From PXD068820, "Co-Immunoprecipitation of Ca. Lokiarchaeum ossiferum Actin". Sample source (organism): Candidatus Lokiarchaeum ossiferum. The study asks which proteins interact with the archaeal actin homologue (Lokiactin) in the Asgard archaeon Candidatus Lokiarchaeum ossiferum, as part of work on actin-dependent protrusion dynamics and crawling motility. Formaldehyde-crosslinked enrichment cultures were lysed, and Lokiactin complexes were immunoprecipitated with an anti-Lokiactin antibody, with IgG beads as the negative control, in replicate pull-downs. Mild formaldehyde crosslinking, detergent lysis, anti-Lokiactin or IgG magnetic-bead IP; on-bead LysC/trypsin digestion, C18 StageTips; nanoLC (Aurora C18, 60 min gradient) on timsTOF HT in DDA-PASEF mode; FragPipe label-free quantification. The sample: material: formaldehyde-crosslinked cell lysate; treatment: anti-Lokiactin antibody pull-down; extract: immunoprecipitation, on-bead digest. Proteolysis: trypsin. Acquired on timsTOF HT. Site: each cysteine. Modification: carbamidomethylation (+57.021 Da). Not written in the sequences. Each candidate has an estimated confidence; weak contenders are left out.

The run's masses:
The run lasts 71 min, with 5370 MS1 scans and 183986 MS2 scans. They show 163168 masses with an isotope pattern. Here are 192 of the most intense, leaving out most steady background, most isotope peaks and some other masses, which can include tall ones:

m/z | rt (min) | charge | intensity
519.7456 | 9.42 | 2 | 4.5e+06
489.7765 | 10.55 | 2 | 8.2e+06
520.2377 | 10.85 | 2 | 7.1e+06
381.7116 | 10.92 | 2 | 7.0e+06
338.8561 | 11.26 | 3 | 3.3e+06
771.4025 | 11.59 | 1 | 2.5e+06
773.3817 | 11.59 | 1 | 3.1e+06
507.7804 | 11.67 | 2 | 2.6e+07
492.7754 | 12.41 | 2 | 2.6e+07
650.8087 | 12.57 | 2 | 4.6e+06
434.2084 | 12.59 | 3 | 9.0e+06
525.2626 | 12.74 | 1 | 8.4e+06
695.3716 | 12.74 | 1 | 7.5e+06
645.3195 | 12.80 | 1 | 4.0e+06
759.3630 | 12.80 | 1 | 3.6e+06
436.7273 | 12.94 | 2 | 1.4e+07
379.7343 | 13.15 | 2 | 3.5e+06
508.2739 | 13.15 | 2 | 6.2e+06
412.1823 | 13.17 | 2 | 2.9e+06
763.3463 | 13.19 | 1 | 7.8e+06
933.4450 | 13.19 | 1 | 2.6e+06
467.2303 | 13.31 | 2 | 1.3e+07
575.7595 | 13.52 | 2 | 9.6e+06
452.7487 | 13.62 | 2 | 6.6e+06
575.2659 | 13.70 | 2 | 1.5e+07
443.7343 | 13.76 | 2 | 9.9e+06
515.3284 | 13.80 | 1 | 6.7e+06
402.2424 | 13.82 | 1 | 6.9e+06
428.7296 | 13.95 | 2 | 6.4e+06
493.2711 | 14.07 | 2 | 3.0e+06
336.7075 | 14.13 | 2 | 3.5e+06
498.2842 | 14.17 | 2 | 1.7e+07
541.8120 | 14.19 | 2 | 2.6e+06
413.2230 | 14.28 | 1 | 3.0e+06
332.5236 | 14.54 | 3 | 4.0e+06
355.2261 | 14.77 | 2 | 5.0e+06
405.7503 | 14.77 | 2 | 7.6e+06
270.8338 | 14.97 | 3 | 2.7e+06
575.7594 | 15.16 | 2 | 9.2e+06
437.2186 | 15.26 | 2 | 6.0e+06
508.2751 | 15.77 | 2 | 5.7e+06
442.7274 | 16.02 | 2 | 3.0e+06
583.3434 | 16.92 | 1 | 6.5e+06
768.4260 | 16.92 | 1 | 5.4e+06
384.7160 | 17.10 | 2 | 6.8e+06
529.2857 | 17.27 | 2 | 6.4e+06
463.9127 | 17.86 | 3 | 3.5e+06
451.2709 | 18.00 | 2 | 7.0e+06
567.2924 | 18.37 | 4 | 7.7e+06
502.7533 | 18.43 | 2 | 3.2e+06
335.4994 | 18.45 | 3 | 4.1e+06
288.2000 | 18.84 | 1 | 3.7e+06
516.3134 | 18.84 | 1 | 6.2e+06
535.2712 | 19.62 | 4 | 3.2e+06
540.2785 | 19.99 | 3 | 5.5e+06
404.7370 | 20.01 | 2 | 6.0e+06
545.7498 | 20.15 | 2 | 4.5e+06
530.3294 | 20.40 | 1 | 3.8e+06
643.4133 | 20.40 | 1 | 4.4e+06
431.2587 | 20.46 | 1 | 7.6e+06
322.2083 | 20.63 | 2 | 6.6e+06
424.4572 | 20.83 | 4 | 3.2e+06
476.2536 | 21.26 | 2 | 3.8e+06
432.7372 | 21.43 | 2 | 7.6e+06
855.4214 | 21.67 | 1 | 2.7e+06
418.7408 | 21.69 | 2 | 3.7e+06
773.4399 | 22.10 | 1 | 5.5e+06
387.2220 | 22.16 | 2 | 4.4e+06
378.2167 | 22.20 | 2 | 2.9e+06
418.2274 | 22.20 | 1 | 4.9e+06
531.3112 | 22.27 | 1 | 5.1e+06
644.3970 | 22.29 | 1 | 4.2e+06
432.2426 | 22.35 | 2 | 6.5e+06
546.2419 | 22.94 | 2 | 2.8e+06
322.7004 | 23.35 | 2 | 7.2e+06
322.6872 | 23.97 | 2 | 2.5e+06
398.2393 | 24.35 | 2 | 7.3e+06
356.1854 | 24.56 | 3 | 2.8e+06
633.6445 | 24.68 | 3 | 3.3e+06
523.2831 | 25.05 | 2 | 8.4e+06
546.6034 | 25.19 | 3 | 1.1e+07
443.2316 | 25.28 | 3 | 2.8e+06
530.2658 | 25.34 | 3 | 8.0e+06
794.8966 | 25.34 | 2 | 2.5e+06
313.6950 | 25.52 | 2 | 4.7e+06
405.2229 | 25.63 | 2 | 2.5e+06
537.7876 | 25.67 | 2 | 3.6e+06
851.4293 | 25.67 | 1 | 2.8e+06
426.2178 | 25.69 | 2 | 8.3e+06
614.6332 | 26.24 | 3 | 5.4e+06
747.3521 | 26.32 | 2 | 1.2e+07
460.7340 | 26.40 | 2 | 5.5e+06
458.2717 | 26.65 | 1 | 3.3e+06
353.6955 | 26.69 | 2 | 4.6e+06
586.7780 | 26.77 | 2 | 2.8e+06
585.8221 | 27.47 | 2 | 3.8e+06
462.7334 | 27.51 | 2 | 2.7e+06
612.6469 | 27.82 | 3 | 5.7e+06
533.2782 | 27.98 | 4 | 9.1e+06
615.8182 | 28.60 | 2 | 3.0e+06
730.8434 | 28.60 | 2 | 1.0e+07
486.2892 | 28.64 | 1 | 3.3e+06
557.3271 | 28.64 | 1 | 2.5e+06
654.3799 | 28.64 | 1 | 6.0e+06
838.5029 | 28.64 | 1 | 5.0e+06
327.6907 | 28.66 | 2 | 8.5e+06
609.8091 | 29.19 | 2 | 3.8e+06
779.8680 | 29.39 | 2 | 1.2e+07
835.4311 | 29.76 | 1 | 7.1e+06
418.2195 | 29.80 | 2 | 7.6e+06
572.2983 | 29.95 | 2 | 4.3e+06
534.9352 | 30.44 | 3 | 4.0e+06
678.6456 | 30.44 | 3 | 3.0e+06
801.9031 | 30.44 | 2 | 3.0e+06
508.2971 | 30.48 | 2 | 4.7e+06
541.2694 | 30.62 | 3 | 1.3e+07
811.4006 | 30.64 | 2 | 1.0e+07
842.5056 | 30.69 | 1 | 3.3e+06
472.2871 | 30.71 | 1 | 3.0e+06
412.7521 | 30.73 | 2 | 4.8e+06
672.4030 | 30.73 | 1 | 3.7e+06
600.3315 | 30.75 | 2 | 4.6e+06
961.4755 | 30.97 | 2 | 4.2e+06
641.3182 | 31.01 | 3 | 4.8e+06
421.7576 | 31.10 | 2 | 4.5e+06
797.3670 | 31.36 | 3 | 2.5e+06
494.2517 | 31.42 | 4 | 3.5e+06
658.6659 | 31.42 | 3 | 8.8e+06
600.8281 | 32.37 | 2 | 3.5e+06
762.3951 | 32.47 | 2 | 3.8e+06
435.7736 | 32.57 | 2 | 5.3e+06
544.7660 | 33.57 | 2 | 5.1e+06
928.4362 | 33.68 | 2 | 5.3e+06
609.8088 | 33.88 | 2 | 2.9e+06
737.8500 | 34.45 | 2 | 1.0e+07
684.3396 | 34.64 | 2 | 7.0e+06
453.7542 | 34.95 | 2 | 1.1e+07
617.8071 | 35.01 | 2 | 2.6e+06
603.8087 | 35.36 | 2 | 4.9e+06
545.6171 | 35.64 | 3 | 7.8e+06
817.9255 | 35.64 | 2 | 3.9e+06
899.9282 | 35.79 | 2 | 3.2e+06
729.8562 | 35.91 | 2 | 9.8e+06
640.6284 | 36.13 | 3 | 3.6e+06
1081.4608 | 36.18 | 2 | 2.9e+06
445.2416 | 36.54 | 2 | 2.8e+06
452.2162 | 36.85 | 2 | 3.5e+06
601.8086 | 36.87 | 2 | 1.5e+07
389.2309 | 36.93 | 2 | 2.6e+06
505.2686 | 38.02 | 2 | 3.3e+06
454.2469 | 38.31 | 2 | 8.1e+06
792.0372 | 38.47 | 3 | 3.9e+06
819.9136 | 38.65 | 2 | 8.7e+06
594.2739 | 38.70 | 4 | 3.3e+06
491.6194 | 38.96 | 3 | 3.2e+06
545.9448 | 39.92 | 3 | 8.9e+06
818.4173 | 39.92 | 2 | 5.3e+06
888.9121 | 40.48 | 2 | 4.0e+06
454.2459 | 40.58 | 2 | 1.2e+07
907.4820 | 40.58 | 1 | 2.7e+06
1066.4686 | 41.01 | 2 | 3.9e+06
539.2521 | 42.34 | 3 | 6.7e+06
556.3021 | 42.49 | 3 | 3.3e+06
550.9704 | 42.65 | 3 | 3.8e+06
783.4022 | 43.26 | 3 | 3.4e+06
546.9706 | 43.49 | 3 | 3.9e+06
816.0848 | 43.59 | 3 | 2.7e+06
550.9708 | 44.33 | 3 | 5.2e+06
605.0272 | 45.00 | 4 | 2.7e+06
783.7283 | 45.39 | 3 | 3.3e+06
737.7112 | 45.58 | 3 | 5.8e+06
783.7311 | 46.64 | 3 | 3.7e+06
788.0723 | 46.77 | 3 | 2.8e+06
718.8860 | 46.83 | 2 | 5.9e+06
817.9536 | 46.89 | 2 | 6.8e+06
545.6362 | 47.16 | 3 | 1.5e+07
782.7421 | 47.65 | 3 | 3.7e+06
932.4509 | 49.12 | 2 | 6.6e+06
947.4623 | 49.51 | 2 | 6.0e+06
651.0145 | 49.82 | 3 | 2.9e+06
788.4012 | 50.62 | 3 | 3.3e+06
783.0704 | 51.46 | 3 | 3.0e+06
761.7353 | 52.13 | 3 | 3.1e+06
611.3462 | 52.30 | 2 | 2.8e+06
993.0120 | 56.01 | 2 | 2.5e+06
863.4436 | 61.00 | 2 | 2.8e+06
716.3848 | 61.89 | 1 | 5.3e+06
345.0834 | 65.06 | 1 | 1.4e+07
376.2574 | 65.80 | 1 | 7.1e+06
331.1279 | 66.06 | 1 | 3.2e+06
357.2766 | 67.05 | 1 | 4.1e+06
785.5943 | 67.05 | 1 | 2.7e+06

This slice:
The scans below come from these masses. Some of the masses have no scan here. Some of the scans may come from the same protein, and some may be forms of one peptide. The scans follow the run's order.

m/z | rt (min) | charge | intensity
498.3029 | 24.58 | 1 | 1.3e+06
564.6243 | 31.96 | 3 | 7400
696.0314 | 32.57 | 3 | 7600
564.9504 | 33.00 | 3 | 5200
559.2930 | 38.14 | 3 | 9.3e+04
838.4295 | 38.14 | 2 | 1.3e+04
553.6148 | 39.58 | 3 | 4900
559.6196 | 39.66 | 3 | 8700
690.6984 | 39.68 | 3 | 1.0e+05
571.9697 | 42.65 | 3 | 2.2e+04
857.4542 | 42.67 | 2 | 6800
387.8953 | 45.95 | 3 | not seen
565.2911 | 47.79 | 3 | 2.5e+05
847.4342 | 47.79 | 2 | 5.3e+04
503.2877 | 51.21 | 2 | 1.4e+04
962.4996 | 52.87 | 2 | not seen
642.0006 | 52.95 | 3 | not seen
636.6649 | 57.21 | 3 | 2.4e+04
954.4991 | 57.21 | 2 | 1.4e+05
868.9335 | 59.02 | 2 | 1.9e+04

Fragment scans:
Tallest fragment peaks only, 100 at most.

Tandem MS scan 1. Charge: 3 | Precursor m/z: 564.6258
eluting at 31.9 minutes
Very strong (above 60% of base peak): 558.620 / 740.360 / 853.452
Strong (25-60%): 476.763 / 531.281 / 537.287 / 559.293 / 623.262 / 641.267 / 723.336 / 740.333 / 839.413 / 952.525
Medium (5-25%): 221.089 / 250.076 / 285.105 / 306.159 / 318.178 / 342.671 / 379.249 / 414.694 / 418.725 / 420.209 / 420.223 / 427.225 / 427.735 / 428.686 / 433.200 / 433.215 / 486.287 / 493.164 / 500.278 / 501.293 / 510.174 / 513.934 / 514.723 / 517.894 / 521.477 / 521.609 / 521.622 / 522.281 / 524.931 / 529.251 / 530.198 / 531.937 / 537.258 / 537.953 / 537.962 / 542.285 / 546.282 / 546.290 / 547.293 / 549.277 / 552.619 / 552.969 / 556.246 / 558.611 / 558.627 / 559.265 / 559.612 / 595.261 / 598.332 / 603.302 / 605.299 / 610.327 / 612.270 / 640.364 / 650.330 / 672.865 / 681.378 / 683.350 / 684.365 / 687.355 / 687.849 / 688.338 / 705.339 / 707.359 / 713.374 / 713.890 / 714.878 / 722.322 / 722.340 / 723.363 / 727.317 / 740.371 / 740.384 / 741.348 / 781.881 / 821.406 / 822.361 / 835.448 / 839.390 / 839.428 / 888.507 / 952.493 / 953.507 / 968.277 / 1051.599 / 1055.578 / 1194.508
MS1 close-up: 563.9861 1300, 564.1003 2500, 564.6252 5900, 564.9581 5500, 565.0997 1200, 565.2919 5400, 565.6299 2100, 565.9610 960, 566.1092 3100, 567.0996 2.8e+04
Candidate peptides:
#1 EHM[+15.9949]NLVVIGHIDNGK (confidence 0.99)
Explained peaks:
mz,ion
318.178,y3
433.200,y4
546.290,y5
683.350,y6
740.371,y7
853.452,y8
427.225,y8++
952.525,y9
476.763,y9++
1051.599,y10
713.374,y13++
521.609,y14+++
641.267,b5
740.333,b6
839.413,b7
420.209,b7++
952.493,b8
687.849,b12++
723.336,y7-NH3
835.448,y8-H2O
681.378,y13-CH4SO++
510.174,b4-H2O
623.262,b5-H2O
722.322,b6-H2O
821.406,b7-H2O
558.620,prec-H2O+++

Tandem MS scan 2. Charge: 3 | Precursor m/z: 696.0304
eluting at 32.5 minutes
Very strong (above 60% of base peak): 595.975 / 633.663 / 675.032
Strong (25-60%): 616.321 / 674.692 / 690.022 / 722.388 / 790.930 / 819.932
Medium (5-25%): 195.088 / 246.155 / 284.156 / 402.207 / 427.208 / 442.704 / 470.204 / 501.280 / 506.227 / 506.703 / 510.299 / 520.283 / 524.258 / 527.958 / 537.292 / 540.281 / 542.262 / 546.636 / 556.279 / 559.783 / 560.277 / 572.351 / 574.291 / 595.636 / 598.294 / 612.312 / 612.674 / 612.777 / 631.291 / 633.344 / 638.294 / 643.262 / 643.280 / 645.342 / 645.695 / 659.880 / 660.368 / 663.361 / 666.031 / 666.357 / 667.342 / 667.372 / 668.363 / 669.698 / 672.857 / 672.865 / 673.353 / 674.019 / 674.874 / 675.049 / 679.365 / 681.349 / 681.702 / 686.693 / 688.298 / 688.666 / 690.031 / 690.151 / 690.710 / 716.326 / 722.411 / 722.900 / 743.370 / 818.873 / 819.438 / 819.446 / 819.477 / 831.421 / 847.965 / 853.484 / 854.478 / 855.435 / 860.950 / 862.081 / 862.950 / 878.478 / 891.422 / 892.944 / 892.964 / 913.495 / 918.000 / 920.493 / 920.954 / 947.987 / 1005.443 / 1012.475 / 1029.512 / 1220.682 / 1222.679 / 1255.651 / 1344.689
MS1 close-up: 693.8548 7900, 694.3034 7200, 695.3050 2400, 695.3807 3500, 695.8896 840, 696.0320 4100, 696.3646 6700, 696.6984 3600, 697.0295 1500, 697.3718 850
Candidate peptides:
#1 STLM[+15.9949]GHVLIASGAVSDREAR (confidence 0.90)
Explained peaks:
mz,ion
246.155,y2
524.258,y10++
559.783,y11++
616.321,y12++
672.865,y13++
722.388,y14++
790.930,y15++
819.438,y16++
892.964,y17++
595.636,y17+++
506.227,b5
643.280,b6
855.435,b8
520.283,b10++
920.954,b18++
716.326,y6-NH3
1029.512,y10-H2O
860.950,y17-CH4SO++
284.156,b3-H2O
668.363,b14-H2O++
947.987,b19-NH3++
674.692,prec-CH4SO+++
690.022,prec-H2O+++
675.032,prec-CH4SO+++ M+1

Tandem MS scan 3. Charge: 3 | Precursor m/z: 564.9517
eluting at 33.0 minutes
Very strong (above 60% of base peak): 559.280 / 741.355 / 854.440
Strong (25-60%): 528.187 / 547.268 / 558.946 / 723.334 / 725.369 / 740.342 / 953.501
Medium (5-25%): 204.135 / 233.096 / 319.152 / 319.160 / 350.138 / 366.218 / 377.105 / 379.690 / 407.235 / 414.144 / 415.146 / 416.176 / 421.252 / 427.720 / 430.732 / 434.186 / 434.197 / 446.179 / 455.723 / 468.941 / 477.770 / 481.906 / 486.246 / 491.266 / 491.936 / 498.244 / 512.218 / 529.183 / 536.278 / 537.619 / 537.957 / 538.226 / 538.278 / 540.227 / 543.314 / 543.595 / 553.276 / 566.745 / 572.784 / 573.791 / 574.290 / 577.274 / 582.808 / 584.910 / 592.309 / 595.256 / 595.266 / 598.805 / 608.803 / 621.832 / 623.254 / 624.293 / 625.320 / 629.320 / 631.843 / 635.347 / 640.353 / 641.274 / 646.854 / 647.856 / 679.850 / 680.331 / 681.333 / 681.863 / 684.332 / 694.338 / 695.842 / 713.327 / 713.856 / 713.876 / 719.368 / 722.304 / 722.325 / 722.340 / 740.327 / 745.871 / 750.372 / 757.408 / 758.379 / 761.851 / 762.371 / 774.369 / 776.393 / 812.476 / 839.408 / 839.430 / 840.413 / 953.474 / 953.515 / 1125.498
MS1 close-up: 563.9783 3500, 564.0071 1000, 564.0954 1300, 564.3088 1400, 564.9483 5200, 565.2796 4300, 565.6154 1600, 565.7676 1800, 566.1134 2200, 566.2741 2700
Relative to scan 1, the neutral mass is about 0.98 Da heavier. The peaks in common include that scan's b5, b6 and b7. Moved by the same mass: that scan's y3 to 319.160, y4 to 434.186, y5 to 547.268, y6 to 684.332, y7 to 741.355.
Candidate peptides:
#1 EHM[+15.9949]NLVVIGHIDN[+0.9840]GK (confidence 0.98)
Explained peaks:
mz,ion
204.135,y2
319.160,y3
434.186,y4
547.268,y5
684.332,y6
741.355,y7
854.440,y8
427.720,y8++
953.501,y9
640.353,y12++
713.876,y13++
414.144,b3
528.187,b4
641.274,b5
740.342,b6
839.408,b7
573.791,b10++
416.176,y4-H2O
723.334,y7-H2O
631.843,y12-NH3++
577.274,b5-CH4SO
623.254,b5-H2O
722.325,b6-H2O
558.946,prec-H2O+++
559.280,prec-NH3+++
574.290,b10++ M+1

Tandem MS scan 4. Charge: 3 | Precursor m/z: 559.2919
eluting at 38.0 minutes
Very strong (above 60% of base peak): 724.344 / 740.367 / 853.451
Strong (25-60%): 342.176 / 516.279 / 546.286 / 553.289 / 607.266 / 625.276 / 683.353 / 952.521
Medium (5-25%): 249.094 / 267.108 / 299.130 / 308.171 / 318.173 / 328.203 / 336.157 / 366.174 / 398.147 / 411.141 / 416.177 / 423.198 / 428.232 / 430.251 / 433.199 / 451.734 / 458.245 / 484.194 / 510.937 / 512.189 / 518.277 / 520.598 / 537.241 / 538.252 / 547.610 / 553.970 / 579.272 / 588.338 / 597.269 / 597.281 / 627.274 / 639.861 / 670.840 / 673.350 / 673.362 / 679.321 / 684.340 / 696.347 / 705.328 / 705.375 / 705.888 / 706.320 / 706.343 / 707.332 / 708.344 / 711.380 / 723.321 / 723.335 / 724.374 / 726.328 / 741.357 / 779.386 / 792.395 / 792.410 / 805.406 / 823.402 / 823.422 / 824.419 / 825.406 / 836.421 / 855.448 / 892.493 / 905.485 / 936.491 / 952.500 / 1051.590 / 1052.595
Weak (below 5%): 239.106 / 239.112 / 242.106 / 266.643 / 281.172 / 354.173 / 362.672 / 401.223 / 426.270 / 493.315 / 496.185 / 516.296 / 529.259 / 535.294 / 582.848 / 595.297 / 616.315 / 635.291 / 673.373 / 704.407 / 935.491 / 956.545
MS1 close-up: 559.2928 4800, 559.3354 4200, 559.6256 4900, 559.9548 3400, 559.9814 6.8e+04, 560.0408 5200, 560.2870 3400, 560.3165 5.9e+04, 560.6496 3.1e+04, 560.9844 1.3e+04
Relative to scan 1, this peptide measures about 16.00 Da lighter. The peaks in common include scan 1's y3, y4, y5, y6, y7, y8, y9 and y10. Moved by the same mass, divided by the ion's charge: that scan's b5 to 625.276, b6 to 724.344, b7 to 823.422, b8 to 936.491, y13++ to 705.375.
Candidate peptides:
#1 EHMNLVVIGHIDNGK (confidence 0.99)
Explained peaks:
mz,ion
318.173,y3
433.199,y4
546.286,y5
683.353,y6
342.176,y6++
740.367,y7
853.451,y8
952.521,y9
1051.590,y10
582.848,y11++
639.861,y12++
705.375,y13++
516.279,y14+++
267.108,b2
398.147,b3
512.189,b4
625.276,b5
724.344,b6
362.672,b6++
823.422,b7
936.491,b8
416.177,y4-NH3
529.259,y5-NH3
723.335,y7-NH3
836.421,y8-NH3
935.491,y9-NH3
249.094,b2-H2O
607.266,b5-H2O
706.343,b6-H2O
805.406,b7-H2O
670.840,b12-H2O++
239.112,a2
484.194,a4
597.281,a5
696.347,a6
553.289,prec-H2O+++
308.171,IGH internal
366.174,HID internal
423.198,GHID internal
426.270,NLVV internal
458.245,MNLV internal
1052.595,y10 M+1

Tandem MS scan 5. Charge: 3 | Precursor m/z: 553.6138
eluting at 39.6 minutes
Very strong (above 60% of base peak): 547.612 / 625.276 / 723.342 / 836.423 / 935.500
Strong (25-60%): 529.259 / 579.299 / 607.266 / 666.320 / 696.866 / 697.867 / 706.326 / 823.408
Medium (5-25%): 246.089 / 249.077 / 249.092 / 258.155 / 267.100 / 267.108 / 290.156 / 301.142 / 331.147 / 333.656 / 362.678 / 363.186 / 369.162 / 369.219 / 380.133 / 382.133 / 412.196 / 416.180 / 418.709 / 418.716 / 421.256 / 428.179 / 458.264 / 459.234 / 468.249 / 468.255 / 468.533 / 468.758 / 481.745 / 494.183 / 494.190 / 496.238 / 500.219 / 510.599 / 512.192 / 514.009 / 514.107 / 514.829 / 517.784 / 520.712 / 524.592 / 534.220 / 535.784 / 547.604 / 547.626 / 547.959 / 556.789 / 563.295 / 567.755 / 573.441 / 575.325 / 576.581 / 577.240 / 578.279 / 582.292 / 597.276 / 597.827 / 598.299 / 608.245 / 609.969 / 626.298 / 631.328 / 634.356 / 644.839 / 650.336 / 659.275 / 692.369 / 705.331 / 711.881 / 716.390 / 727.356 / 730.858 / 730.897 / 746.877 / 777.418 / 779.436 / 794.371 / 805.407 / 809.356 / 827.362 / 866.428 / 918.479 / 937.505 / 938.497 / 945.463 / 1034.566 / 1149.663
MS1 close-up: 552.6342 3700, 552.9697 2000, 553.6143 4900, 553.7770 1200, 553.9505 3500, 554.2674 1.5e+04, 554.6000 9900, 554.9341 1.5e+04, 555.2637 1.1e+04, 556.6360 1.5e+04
Compared with scan 4, this peptide measures about 17.03 Da lighter. The peaks in common include that scan's b2, b4, b5, b6++ and b7. Moved by the same mass: that scan's y5 to 529.259, y6 to 666.320, y7 to 723.342, y8 to 836.423, y9 to 935.500.
Candidate peptides:
#1 EHMNLVVIGHIDN[-17.0265]GK (confidence 0.70)
Explained peaks:
mz,ion
416.180,y4
529.259,y5
666.320,y6
723.342,y7
836.423,y8
418.716,y8++
935.500,y9
468.249,y9++
1034.566,y10
517.784,y10++
696.866,y13++
510.599,y14+++
267.108,b2
512.192,b4
625.276,b5
362.678,b6++
823.408,b7
468.758,b8++
705.331,y7-H2O
380.133,b3-H2O
494.183,b4-H2O
607.266,b5-H2O
608.245,b5-NH3
706.326,b6-H2O
805.407,b7-H2O
918.479,b8-H2O
556.789,b10-H2O++
547.612,prec-H2O+++
246.089,MN internal
421.256,IGHI internal

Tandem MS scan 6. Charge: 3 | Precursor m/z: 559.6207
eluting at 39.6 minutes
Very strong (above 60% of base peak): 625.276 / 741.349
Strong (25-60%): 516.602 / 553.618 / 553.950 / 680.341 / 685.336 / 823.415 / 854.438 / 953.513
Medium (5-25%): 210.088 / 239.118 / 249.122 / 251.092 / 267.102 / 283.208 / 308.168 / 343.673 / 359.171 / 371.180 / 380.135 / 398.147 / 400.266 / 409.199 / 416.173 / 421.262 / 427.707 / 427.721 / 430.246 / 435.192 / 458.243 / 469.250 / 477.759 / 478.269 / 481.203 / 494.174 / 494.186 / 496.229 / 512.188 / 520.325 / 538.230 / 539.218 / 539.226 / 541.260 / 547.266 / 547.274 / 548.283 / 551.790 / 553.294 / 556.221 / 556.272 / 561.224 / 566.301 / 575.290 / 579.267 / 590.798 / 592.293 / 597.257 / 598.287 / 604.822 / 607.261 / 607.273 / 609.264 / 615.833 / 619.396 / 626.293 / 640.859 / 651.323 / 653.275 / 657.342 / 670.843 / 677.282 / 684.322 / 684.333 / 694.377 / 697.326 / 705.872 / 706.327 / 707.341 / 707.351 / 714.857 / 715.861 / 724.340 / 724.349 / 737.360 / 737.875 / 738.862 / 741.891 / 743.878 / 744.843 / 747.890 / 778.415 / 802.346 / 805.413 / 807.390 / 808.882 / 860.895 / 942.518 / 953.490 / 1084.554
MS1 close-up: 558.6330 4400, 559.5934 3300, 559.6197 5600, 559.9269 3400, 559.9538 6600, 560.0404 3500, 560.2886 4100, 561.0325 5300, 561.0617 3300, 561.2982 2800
Against scan 4, this peptide measures about 0.99 Da heavier. Shared peaks include scan 4's b3, b4, b5, b6 and b7. Shifted by that mass: scan 4's y5 to 547.274, y6 to 684.333, y7 to 741.349, y8 to 854.438, y9 to 953.513.
Candidate peptides:
#1 EHMNLVVIGHIDN[+0.9840]GK (confidence 0.80)
Explained peaks:
mz,ion
547.274,y5
684.333,y6
741.349,y7
371.180,y7++
854.438,y8
427.721,y8++
953.513,y9
705.872,y13++
516.602,y14+++
398.147,b3
512.188,b4
625.276,b5
724.349,b6
823.415,b7
737.360,b13++
416.173,y4-H2O
724.340,y7-NH3
380.135,b3-H2O
494.186,b4-H2O
607.261,b5-H2O
706.327,b6-H2O
805.413,b7-H2O
670.843,b12-H2O++
239.118,a2
553.618,prec-H2O+++
553.950,prec-NH3+++
458.243,MNLV internal
481.203,HIDN[+0.9840] internal

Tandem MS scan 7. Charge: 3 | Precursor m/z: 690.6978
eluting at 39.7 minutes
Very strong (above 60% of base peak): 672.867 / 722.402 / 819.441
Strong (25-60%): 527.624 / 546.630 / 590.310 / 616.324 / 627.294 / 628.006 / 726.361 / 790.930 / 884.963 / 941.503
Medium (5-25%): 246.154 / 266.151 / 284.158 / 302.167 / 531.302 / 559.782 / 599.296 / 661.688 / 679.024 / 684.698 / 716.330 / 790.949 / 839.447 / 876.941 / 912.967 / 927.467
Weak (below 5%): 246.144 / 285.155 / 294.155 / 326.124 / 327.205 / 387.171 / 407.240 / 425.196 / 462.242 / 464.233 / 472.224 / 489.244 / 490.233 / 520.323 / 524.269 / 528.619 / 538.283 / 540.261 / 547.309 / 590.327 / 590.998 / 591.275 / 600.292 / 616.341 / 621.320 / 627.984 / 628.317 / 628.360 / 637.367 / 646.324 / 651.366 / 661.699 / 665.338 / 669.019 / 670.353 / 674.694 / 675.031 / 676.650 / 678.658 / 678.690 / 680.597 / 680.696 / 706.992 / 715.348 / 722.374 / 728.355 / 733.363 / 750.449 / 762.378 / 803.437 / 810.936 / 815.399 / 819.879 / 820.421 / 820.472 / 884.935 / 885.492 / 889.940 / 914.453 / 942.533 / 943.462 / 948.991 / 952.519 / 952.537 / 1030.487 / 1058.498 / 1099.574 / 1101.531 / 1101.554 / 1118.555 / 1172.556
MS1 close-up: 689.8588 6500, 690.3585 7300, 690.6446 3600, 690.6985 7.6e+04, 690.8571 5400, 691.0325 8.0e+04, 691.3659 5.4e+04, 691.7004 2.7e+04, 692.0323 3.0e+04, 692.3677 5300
Relative to scan 2, the neutral mass is about 16.00 Da lighter. Shared peaks include that scan's y2, y10++, y11++, y12++, y13++, y14++, y15++ and y16++. Shifted by that mass, divided by the ion's charge: that scan's b5 to 490.233, b6 to 627.294, b8 to 839.447, b18++ to 912.967, y17++ to 884.963.
Candidate peptides:
#1 STLMGHVLIASGAVSDREAR (confidence 0.99)
Explained peaks:
mz,ion
246.154,y2
531.302,y4
266.151,y4++
646.324,y5
733.363,y6
524.269,y10++
1118.555,y11
559.782,y11++
616.324,y12++
672.867,y13++
722.402,y14++
790.930,y15++
819.441,y16++
884.963,y17++
590.310,y17+++
941.503,y18++
628.006,y18+++
661.688,y19+++
302.167,b3
490.233,b5
627.294,b6
726.361,b7
839.447,b8
952.537,b9
912.967,b18++
628.317,y5-H2O
715.348,y6-H2O
716.330,y6-NH3
815.399,y7-NH3
943.462,y9-NH3
1030.487,y10-NH3
1101.531,y11-NH3
810.936,y16-NH3++
284.158,b3-H2O
472.224,b5-H2O
462.242,a5
599.296,a6
684.698,prec-H2O+++
294.155,GHV internal
407.240,GHVL internal
425.196,MGHV internal

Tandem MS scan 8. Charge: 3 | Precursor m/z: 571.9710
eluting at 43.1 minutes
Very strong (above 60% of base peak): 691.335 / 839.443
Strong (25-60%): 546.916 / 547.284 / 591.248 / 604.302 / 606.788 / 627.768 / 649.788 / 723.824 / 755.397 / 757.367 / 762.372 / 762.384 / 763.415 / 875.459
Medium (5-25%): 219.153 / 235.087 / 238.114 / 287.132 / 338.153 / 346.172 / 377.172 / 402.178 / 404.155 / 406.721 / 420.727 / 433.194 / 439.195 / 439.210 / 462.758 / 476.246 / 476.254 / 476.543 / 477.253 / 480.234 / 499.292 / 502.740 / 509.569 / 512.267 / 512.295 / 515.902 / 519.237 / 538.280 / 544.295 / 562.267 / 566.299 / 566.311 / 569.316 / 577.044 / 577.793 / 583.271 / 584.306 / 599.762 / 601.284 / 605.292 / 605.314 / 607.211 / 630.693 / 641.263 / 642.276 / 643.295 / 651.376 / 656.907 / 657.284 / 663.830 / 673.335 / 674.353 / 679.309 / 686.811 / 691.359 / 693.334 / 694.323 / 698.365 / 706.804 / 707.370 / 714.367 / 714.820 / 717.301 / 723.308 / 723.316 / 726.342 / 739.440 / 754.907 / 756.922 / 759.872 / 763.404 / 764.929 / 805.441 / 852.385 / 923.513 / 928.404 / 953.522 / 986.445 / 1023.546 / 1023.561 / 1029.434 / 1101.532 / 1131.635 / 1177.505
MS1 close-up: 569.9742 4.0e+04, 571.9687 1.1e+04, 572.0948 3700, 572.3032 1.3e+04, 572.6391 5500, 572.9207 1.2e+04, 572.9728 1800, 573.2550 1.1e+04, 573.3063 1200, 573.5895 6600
Relative to scan 7, this peptide measures about 356.18 Da lighter. Shared peaks include that scan's b8. Shifted by that mass, divided by the ion's charge: scan 7's y10++ to 346.172 (y7++ here), y11 to 762.372 (y8 here), y18++ to 763.415 (y15++ here).
Candidate peptides:
#1 STLMGHVLIASGAVSDR (confidence 0.99)
Explained peaks:
mz,ion
377.172,y3
476.246,y4
547.284,y5
604.302,y6
691.335,y7
346.172,y7++
762.372,y8
875.459,y9
763.415,y15++
839.443,b8
1023.561,b10
512.295,b10++
584.306,b12++
673.335,y7-H2O
698.365,y14-NH3++
754.907,y15-NH3++
566.299,prec-NH3+++
287.132,ASGA internal
439.210,LMGH internal

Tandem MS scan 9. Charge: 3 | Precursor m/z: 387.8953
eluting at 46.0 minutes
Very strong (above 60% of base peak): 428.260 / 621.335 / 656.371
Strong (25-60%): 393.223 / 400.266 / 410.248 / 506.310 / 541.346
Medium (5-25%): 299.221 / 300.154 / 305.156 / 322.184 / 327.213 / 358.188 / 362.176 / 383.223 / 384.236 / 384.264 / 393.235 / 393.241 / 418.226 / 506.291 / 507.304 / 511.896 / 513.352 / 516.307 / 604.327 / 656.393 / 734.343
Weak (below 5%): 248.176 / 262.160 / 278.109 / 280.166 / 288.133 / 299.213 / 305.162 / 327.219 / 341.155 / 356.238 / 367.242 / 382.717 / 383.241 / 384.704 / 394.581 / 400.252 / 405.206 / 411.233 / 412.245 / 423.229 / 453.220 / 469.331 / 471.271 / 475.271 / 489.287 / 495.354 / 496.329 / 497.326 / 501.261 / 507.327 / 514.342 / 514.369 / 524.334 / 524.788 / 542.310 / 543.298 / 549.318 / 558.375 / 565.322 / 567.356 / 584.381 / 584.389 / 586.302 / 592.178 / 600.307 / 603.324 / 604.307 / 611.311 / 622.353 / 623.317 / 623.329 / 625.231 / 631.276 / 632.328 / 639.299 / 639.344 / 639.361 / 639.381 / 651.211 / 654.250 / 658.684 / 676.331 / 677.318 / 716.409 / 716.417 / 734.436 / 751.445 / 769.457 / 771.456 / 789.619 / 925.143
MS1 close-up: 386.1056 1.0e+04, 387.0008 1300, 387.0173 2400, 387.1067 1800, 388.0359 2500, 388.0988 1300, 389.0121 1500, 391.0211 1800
Candidate peptides:
#1 RGITIDLAFR (confidence 0.99)
Explained peaks:
mz,ion
322.184,y2
393.223,y3
506.310,y4
621.335,y5
327.213,b3
428.260,b4
541.346,b5
656.371,b6
769.457,b7
305.162,y2-NH3
489.287,y4-NH3
603.324,y5-H2O
604.307,y5-NH3
716.409,y6-H2O
410.248,b4-H2O
411.233,b4-NH3
639.344,b6-NH3
751.445,b7-H2O
299.221,a3
400.266,a4
513.352,a5
300.154,DLA internal

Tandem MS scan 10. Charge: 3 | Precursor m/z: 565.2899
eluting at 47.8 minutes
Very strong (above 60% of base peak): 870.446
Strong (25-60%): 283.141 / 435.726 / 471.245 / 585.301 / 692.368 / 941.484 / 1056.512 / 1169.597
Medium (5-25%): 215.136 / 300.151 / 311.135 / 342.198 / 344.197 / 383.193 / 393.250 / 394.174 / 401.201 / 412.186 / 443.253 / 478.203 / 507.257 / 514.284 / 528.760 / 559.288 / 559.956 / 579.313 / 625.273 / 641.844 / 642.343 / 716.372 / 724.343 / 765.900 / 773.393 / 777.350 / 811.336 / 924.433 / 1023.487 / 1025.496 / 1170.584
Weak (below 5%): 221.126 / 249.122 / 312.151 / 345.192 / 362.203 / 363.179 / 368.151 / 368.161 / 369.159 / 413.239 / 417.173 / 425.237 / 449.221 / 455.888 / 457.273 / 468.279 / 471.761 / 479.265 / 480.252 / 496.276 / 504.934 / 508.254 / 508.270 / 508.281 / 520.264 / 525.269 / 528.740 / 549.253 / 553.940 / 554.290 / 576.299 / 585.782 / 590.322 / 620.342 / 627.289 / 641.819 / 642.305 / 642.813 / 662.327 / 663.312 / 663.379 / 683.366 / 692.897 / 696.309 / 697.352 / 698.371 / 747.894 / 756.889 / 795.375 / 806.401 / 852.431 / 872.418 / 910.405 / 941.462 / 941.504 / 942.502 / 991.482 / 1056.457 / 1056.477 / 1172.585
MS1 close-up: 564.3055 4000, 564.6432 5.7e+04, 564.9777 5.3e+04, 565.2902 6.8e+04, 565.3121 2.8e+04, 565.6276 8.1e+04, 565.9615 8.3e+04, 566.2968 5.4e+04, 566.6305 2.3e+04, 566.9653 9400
Candidate peptides:
#1 YFTIIDAPGHADFVK (confidence 0.99)
Explained peaks:
mz,ion
393.250,y3
508.281,y4
579.313,y5
716.372,y6
773.393,y7
870.446,y8
435.726,y8++
941.484,y9
471.245,y9++
1056.512,y10
528.760,y10++
1169.597,y11
585.301,y11++
641.844,y12++
692.368,y13++
765.900,y14++
311.135,b2
412.186,b3
525.269,b4
852.431,y8-H2O
576.299,y11-H2O++
683.366,y13-H2O++
756.889,y14-H2O++
394.174,b3-H2O
507.257,b4-H2O
620.342,b5-H2O
806.401,b7-H2O
642.305,b12-H2O++
283.141,a2
559.288,prec-H2O+++
249.122,FT internal
363.179,APGH internal
413.239,IIDA internal
443.253,TIID internal
478.203,PGHAD internal
625.273,PGHADF internal
642.343,y12++ M+1

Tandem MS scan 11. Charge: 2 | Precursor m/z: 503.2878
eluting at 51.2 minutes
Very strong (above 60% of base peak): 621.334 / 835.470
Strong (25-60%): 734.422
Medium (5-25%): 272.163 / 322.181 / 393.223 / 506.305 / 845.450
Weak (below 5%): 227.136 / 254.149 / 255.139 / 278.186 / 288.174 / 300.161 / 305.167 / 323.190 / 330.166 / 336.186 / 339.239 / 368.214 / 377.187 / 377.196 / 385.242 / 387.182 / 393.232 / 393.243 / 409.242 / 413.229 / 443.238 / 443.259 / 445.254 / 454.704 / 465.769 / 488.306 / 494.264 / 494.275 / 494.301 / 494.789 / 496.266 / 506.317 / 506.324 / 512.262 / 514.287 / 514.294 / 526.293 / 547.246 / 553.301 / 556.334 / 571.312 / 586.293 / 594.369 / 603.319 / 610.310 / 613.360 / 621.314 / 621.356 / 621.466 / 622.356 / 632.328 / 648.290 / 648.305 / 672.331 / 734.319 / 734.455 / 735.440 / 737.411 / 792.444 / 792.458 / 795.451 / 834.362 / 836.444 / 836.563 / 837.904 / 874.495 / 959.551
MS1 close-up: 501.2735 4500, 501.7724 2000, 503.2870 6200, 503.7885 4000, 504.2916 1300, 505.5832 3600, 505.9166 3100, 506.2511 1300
Compared with scan 9, this peptide measures about 156.10 Da lighter. Shared peaks include that scan's y2, y3, y4 and y5. Shifted by that mass: scan 9's b4 to 272.163 (b3 here), b5 to 385.242 (b4 here), b7 to 613.360 (b6 here).
Candidate peptides:
#1 GITIDLAFR (confidence 0.99)
Explained peaks:
mz,ion
322.181,y2
393.223,y3
506.305,y4
621.334,y5
734.422,y6
835.470,y7
272.163,b3
385.242,b4
613.360,b6
305.167,y2-NH3
603.319,y5-H2O
465.769,y8-H2O++
254.149,b3-H2O
494.275,prec-H2O++
330.166,TID internal

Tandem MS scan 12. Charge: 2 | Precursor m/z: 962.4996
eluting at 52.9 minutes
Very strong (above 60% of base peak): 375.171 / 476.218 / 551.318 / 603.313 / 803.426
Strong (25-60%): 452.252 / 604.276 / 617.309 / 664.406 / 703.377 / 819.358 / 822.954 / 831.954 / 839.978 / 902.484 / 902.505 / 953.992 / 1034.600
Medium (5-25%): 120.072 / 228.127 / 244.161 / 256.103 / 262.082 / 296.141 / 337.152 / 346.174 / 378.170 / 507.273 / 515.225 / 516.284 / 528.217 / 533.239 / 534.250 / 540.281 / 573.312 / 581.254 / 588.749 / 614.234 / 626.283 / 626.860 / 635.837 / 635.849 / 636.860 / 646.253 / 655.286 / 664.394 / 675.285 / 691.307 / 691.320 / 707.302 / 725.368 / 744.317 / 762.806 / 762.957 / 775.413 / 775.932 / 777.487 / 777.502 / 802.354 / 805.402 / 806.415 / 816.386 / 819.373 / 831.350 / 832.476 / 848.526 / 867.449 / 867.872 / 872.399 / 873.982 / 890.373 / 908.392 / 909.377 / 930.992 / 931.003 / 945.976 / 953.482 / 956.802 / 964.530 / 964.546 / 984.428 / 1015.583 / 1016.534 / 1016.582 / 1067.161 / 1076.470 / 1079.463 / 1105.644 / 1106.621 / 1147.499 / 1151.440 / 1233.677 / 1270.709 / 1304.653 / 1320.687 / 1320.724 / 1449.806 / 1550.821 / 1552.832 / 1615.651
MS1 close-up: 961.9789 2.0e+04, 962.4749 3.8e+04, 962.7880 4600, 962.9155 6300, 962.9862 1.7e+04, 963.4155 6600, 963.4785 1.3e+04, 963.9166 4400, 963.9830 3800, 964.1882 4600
Candidate peptides:
#1 NM[+15.9949]ITGASQADAAILVFSAK (confidence 0.99)
Explained peaks:
mz,ion
452.252,y4
551.318,y5
664.406,y6
777.487,y7
848.526,y8
1034.600,y10
1105.644,y11
1233.677,y12
1320.724,y13
775.413,y16++
831.954,y17++
262.082,b2
375.171,b3
476.218,b4
533.239,b5
604.276,b6
691.307,b7
819.373,b8
1076.470,b11
1147.499,b12
1016.582,y10-H2O
822.954,y17-H2O++
515.225,b5-H2O
540.281,b6-CH4SO
802.354,b8-NH3
872.399,b9-H2O
953.482,prec-H2O++
953.992,prec-NH3++

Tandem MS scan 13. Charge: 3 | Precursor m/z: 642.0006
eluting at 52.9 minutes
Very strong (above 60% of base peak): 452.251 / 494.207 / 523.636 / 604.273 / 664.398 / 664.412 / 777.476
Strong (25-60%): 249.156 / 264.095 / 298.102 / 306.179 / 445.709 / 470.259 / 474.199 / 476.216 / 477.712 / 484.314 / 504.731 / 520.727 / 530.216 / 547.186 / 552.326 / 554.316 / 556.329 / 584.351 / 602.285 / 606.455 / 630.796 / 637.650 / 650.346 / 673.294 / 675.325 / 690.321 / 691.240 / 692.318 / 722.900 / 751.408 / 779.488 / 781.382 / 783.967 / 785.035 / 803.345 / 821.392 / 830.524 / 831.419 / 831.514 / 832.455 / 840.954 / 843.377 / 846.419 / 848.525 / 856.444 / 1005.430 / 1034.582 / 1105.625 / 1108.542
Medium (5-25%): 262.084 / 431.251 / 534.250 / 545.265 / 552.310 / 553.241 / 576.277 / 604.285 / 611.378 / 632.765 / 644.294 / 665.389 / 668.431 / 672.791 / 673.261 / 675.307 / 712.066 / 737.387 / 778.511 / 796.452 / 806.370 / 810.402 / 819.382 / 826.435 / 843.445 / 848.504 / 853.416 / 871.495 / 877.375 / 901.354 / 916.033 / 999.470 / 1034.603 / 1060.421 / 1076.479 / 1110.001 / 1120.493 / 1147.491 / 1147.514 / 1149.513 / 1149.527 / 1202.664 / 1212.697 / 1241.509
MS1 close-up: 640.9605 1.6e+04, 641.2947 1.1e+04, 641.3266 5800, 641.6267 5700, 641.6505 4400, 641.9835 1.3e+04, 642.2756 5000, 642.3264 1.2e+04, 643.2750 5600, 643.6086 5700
The same neutral mass as scan 12, in a different charge state and at about the same time. Recurring here: that scan's b11, b12, y4, y6, y7, y8, y10 and y11.
Candidate peptides:
#1 NM[+15.9949]ITGASQADAAILVFSAK (confidence 0.99)
Explained peaks:
mz,ion
452.251,y4
664.398,y6
777.476,y7
848.525,y8
1034.582,y10
1105.625,y11
262.084,b2
476.216,b4
604.273,b6
819.382,b8
1005.430,b10
1076.479,b11
1147.514,b12
830.524,y8-H2O
831.514,y8-NH3
673.294,b7-H2O
576.277,a6

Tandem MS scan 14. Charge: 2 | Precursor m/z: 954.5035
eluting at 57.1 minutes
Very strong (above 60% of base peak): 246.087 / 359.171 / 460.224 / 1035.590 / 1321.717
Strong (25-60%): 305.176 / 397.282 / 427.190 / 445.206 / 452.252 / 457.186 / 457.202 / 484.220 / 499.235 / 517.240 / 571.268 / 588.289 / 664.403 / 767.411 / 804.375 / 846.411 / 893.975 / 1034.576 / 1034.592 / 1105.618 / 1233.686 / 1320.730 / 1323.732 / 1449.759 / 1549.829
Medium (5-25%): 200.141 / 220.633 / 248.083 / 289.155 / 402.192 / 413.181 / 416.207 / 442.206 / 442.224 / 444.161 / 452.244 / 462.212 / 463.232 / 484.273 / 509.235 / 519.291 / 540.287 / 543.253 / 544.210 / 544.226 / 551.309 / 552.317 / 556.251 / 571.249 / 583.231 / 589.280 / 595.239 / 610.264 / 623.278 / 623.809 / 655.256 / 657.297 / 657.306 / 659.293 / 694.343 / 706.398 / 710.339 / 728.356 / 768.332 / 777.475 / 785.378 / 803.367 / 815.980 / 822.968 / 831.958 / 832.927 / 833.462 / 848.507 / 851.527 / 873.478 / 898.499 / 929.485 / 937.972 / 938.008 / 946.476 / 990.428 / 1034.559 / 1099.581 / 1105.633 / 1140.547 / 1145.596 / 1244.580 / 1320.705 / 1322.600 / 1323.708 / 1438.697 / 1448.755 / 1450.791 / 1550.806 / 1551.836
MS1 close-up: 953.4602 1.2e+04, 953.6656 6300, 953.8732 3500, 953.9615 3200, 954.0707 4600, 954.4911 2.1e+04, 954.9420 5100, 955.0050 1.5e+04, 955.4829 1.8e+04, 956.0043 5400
Against scan 13, this peptide measures about 15.99 Da lighter. Recurring here: that scan's y4, y6, y7, y8, y10 and y11. Moved by the same mass: that scan's b4 to 460.224, b6 to 588.289.
Candidate peptides:
#1 NMITGASQADAAILVFSAK (confidence 0.99)
Explained peaks:
mz,ion
305.176,y3
452.252,y4
551.309,y5
664.403,y6
777.475,y7
848.507,y8
1034.592,y10
1105.618,y11
1233.686,y12
1320.705,y13
1448.755,y15
1549.829,y16
831.958,y17++
246.087,b2
359.171,b3
460.224,b4
517.240,b5
588.289,b6
803.367,b8
1244.580,b13
442.206,b4-H2O
499.235,b5-H2O
571.249,b6-NH3
657.306,b7-H2O
397.282,AILV internal
1449.759,y15 M+1

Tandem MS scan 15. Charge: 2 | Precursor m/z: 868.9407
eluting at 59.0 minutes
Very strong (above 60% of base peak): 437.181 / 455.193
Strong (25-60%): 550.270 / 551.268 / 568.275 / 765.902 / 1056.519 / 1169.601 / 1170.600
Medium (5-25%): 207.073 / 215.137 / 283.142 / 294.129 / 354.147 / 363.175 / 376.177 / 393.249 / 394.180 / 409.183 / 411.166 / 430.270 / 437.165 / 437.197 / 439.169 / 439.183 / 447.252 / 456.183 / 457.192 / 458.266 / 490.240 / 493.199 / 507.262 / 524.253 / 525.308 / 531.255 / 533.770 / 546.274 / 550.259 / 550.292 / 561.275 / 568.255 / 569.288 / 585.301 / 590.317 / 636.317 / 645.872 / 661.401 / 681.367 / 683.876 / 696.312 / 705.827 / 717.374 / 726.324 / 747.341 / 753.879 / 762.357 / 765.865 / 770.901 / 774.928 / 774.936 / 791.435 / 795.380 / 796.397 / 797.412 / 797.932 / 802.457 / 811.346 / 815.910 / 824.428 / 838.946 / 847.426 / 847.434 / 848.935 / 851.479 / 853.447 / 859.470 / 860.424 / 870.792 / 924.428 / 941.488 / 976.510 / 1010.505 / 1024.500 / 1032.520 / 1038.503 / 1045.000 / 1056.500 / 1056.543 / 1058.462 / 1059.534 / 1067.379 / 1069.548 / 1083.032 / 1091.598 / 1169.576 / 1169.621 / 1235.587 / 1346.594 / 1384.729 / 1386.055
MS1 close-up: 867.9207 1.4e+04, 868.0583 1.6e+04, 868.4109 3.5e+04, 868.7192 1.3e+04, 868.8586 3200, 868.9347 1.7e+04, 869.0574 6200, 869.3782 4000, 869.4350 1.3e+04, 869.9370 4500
Compared with scan 10, the neutral mass is about 43.02 Da heavier. The peaks in common include scan 10's y3, y9, y10, y11, y11++ and y14++. Shifted by that mass: that scan's b2 to 354.147, b3 to 455.193, b4 to 568.275.
Candidate peptides:
#1 [+43.0058]-YFTIIDAPGHADFVK (confidence 0.90)
Explained peaks:
mz,ion
393.249,y3
941.488,y9
1056.519,y10
1169.601,y11
585.301,y11++
765.902,y14++
207.073,b1
354.147,b2
455.193,b3
568.275,b4
681.367,b5
796.397,b6
1038.503,y10-H2O
437.181,b3-H2O
550.270,b4-H2O
860.424,prec-NH3++
1170.600,y11 M+1

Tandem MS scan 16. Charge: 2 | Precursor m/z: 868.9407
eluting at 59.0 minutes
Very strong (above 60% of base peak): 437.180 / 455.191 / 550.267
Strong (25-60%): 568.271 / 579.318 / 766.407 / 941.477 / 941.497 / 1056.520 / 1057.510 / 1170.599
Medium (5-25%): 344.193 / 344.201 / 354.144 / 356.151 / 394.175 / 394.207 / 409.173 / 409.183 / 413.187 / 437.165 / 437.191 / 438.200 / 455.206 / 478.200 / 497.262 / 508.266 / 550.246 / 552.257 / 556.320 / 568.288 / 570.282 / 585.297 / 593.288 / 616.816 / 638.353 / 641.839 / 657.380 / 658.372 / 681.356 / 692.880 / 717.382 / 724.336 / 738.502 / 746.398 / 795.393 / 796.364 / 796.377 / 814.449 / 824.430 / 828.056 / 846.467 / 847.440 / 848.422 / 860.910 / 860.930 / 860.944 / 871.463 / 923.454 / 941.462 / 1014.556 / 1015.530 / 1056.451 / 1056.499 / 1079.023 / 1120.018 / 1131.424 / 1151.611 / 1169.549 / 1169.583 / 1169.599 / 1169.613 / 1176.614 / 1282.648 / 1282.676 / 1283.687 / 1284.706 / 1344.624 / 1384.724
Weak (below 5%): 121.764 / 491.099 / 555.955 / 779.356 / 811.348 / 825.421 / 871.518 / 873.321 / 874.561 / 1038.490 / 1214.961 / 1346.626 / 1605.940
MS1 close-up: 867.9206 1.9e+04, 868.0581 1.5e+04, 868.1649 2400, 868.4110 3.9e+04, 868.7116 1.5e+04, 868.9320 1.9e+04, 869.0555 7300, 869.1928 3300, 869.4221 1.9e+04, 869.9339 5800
The same precursor as scan 15 and at about the same time. Recurring here: scan 15's b2, b3, b4, b5, y9, y10, y11 and y11++.
Candidate peptides:
#1 [+43.0058]-YFTIIDAPGHADFVK (confidence 0.85)
Explained peaks:
mz,ion
579.318,y5
941.477,y9
1056.520,y10
1169.599,y11
585.297,y11++
1282.676,y12
641.839,y12++
354.144,b2
455.191,b3
568.271,b4
681.356,b5
796.377,b6
1344.624,b12
1038.490,y10-H2O
437.180,b3-H2O
550.267,b4-H2O
478.200,PGHAD internal
1283.687,y12 M+1

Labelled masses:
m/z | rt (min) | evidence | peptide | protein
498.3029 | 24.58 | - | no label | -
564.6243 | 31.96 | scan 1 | EHM[+15.9949]NLVVIGHIDNGK | tuf
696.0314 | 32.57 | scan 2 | STLM[+15.9949]GHVLIASGAVSDREAR | tuf
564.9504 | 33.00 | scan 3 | EHM[+15.9949]NLVVIGHIDN[+0.9840]GK | tuf
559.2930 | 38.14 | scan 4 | EHMNLVVIGHIDNGK | tuf
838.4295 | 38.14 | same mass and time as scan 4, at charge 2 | EHMNLVVIGHIDNGK | tuf
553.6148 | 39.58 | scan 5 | EHMNLVVIGHIDN[-17.0265]GK (uncertain) | tuf, if the peptide is right
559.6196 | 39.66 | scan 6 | EHMNLVVIGHIDN[+0.9840]GK (uncertain) | tuf, if the peptide is right
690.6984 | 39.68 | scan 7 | STLMGHVLIASGAVSDREAR | tuf
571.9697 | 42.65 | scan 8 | STLMGHVLIASGAVSDR | tuf
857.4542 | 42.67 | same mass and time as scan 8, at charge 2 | STLMGHVLIASGAVSDR | tuf
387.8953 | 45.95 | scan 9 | RGITIDLAFR | tuf
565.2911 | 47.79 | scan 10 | YFTIIDAPGHADFVK | tuf
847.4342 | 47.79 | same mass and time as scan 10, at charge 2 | YFTIIDAPGHADFVK | tuf
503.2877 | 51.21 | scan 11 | GITIDLAFR | tuf
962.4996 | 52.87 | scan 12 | NM[+15.9949]ITGASQADAAILVFSAK | tuf
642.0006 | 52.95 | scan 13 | NM[+15.9949]ITGASQADAAILVFSAK | tuf
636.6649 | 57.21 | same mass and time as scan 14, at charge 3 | NMITGASQADAAILVFSAK | tuf
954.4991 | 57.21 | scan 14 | NMITGASQADAAILVFSAK | tuf
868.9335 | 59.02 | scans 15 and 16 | [+43.0058]-YFTIIDAPGHADFVK | tuf

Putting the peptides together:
- Scans 1, 2, 3, 4, 7, 8, 9, 10, 11, 12, 13, 14, 15 and 16: 7 peptides of Elongation factor 1-alpha (tuf, A0ABY6HQ50). These scans cover residues 6-40, 69-78 and 86-119 of its 443 residues. Scans 5 and 6 may belong here too.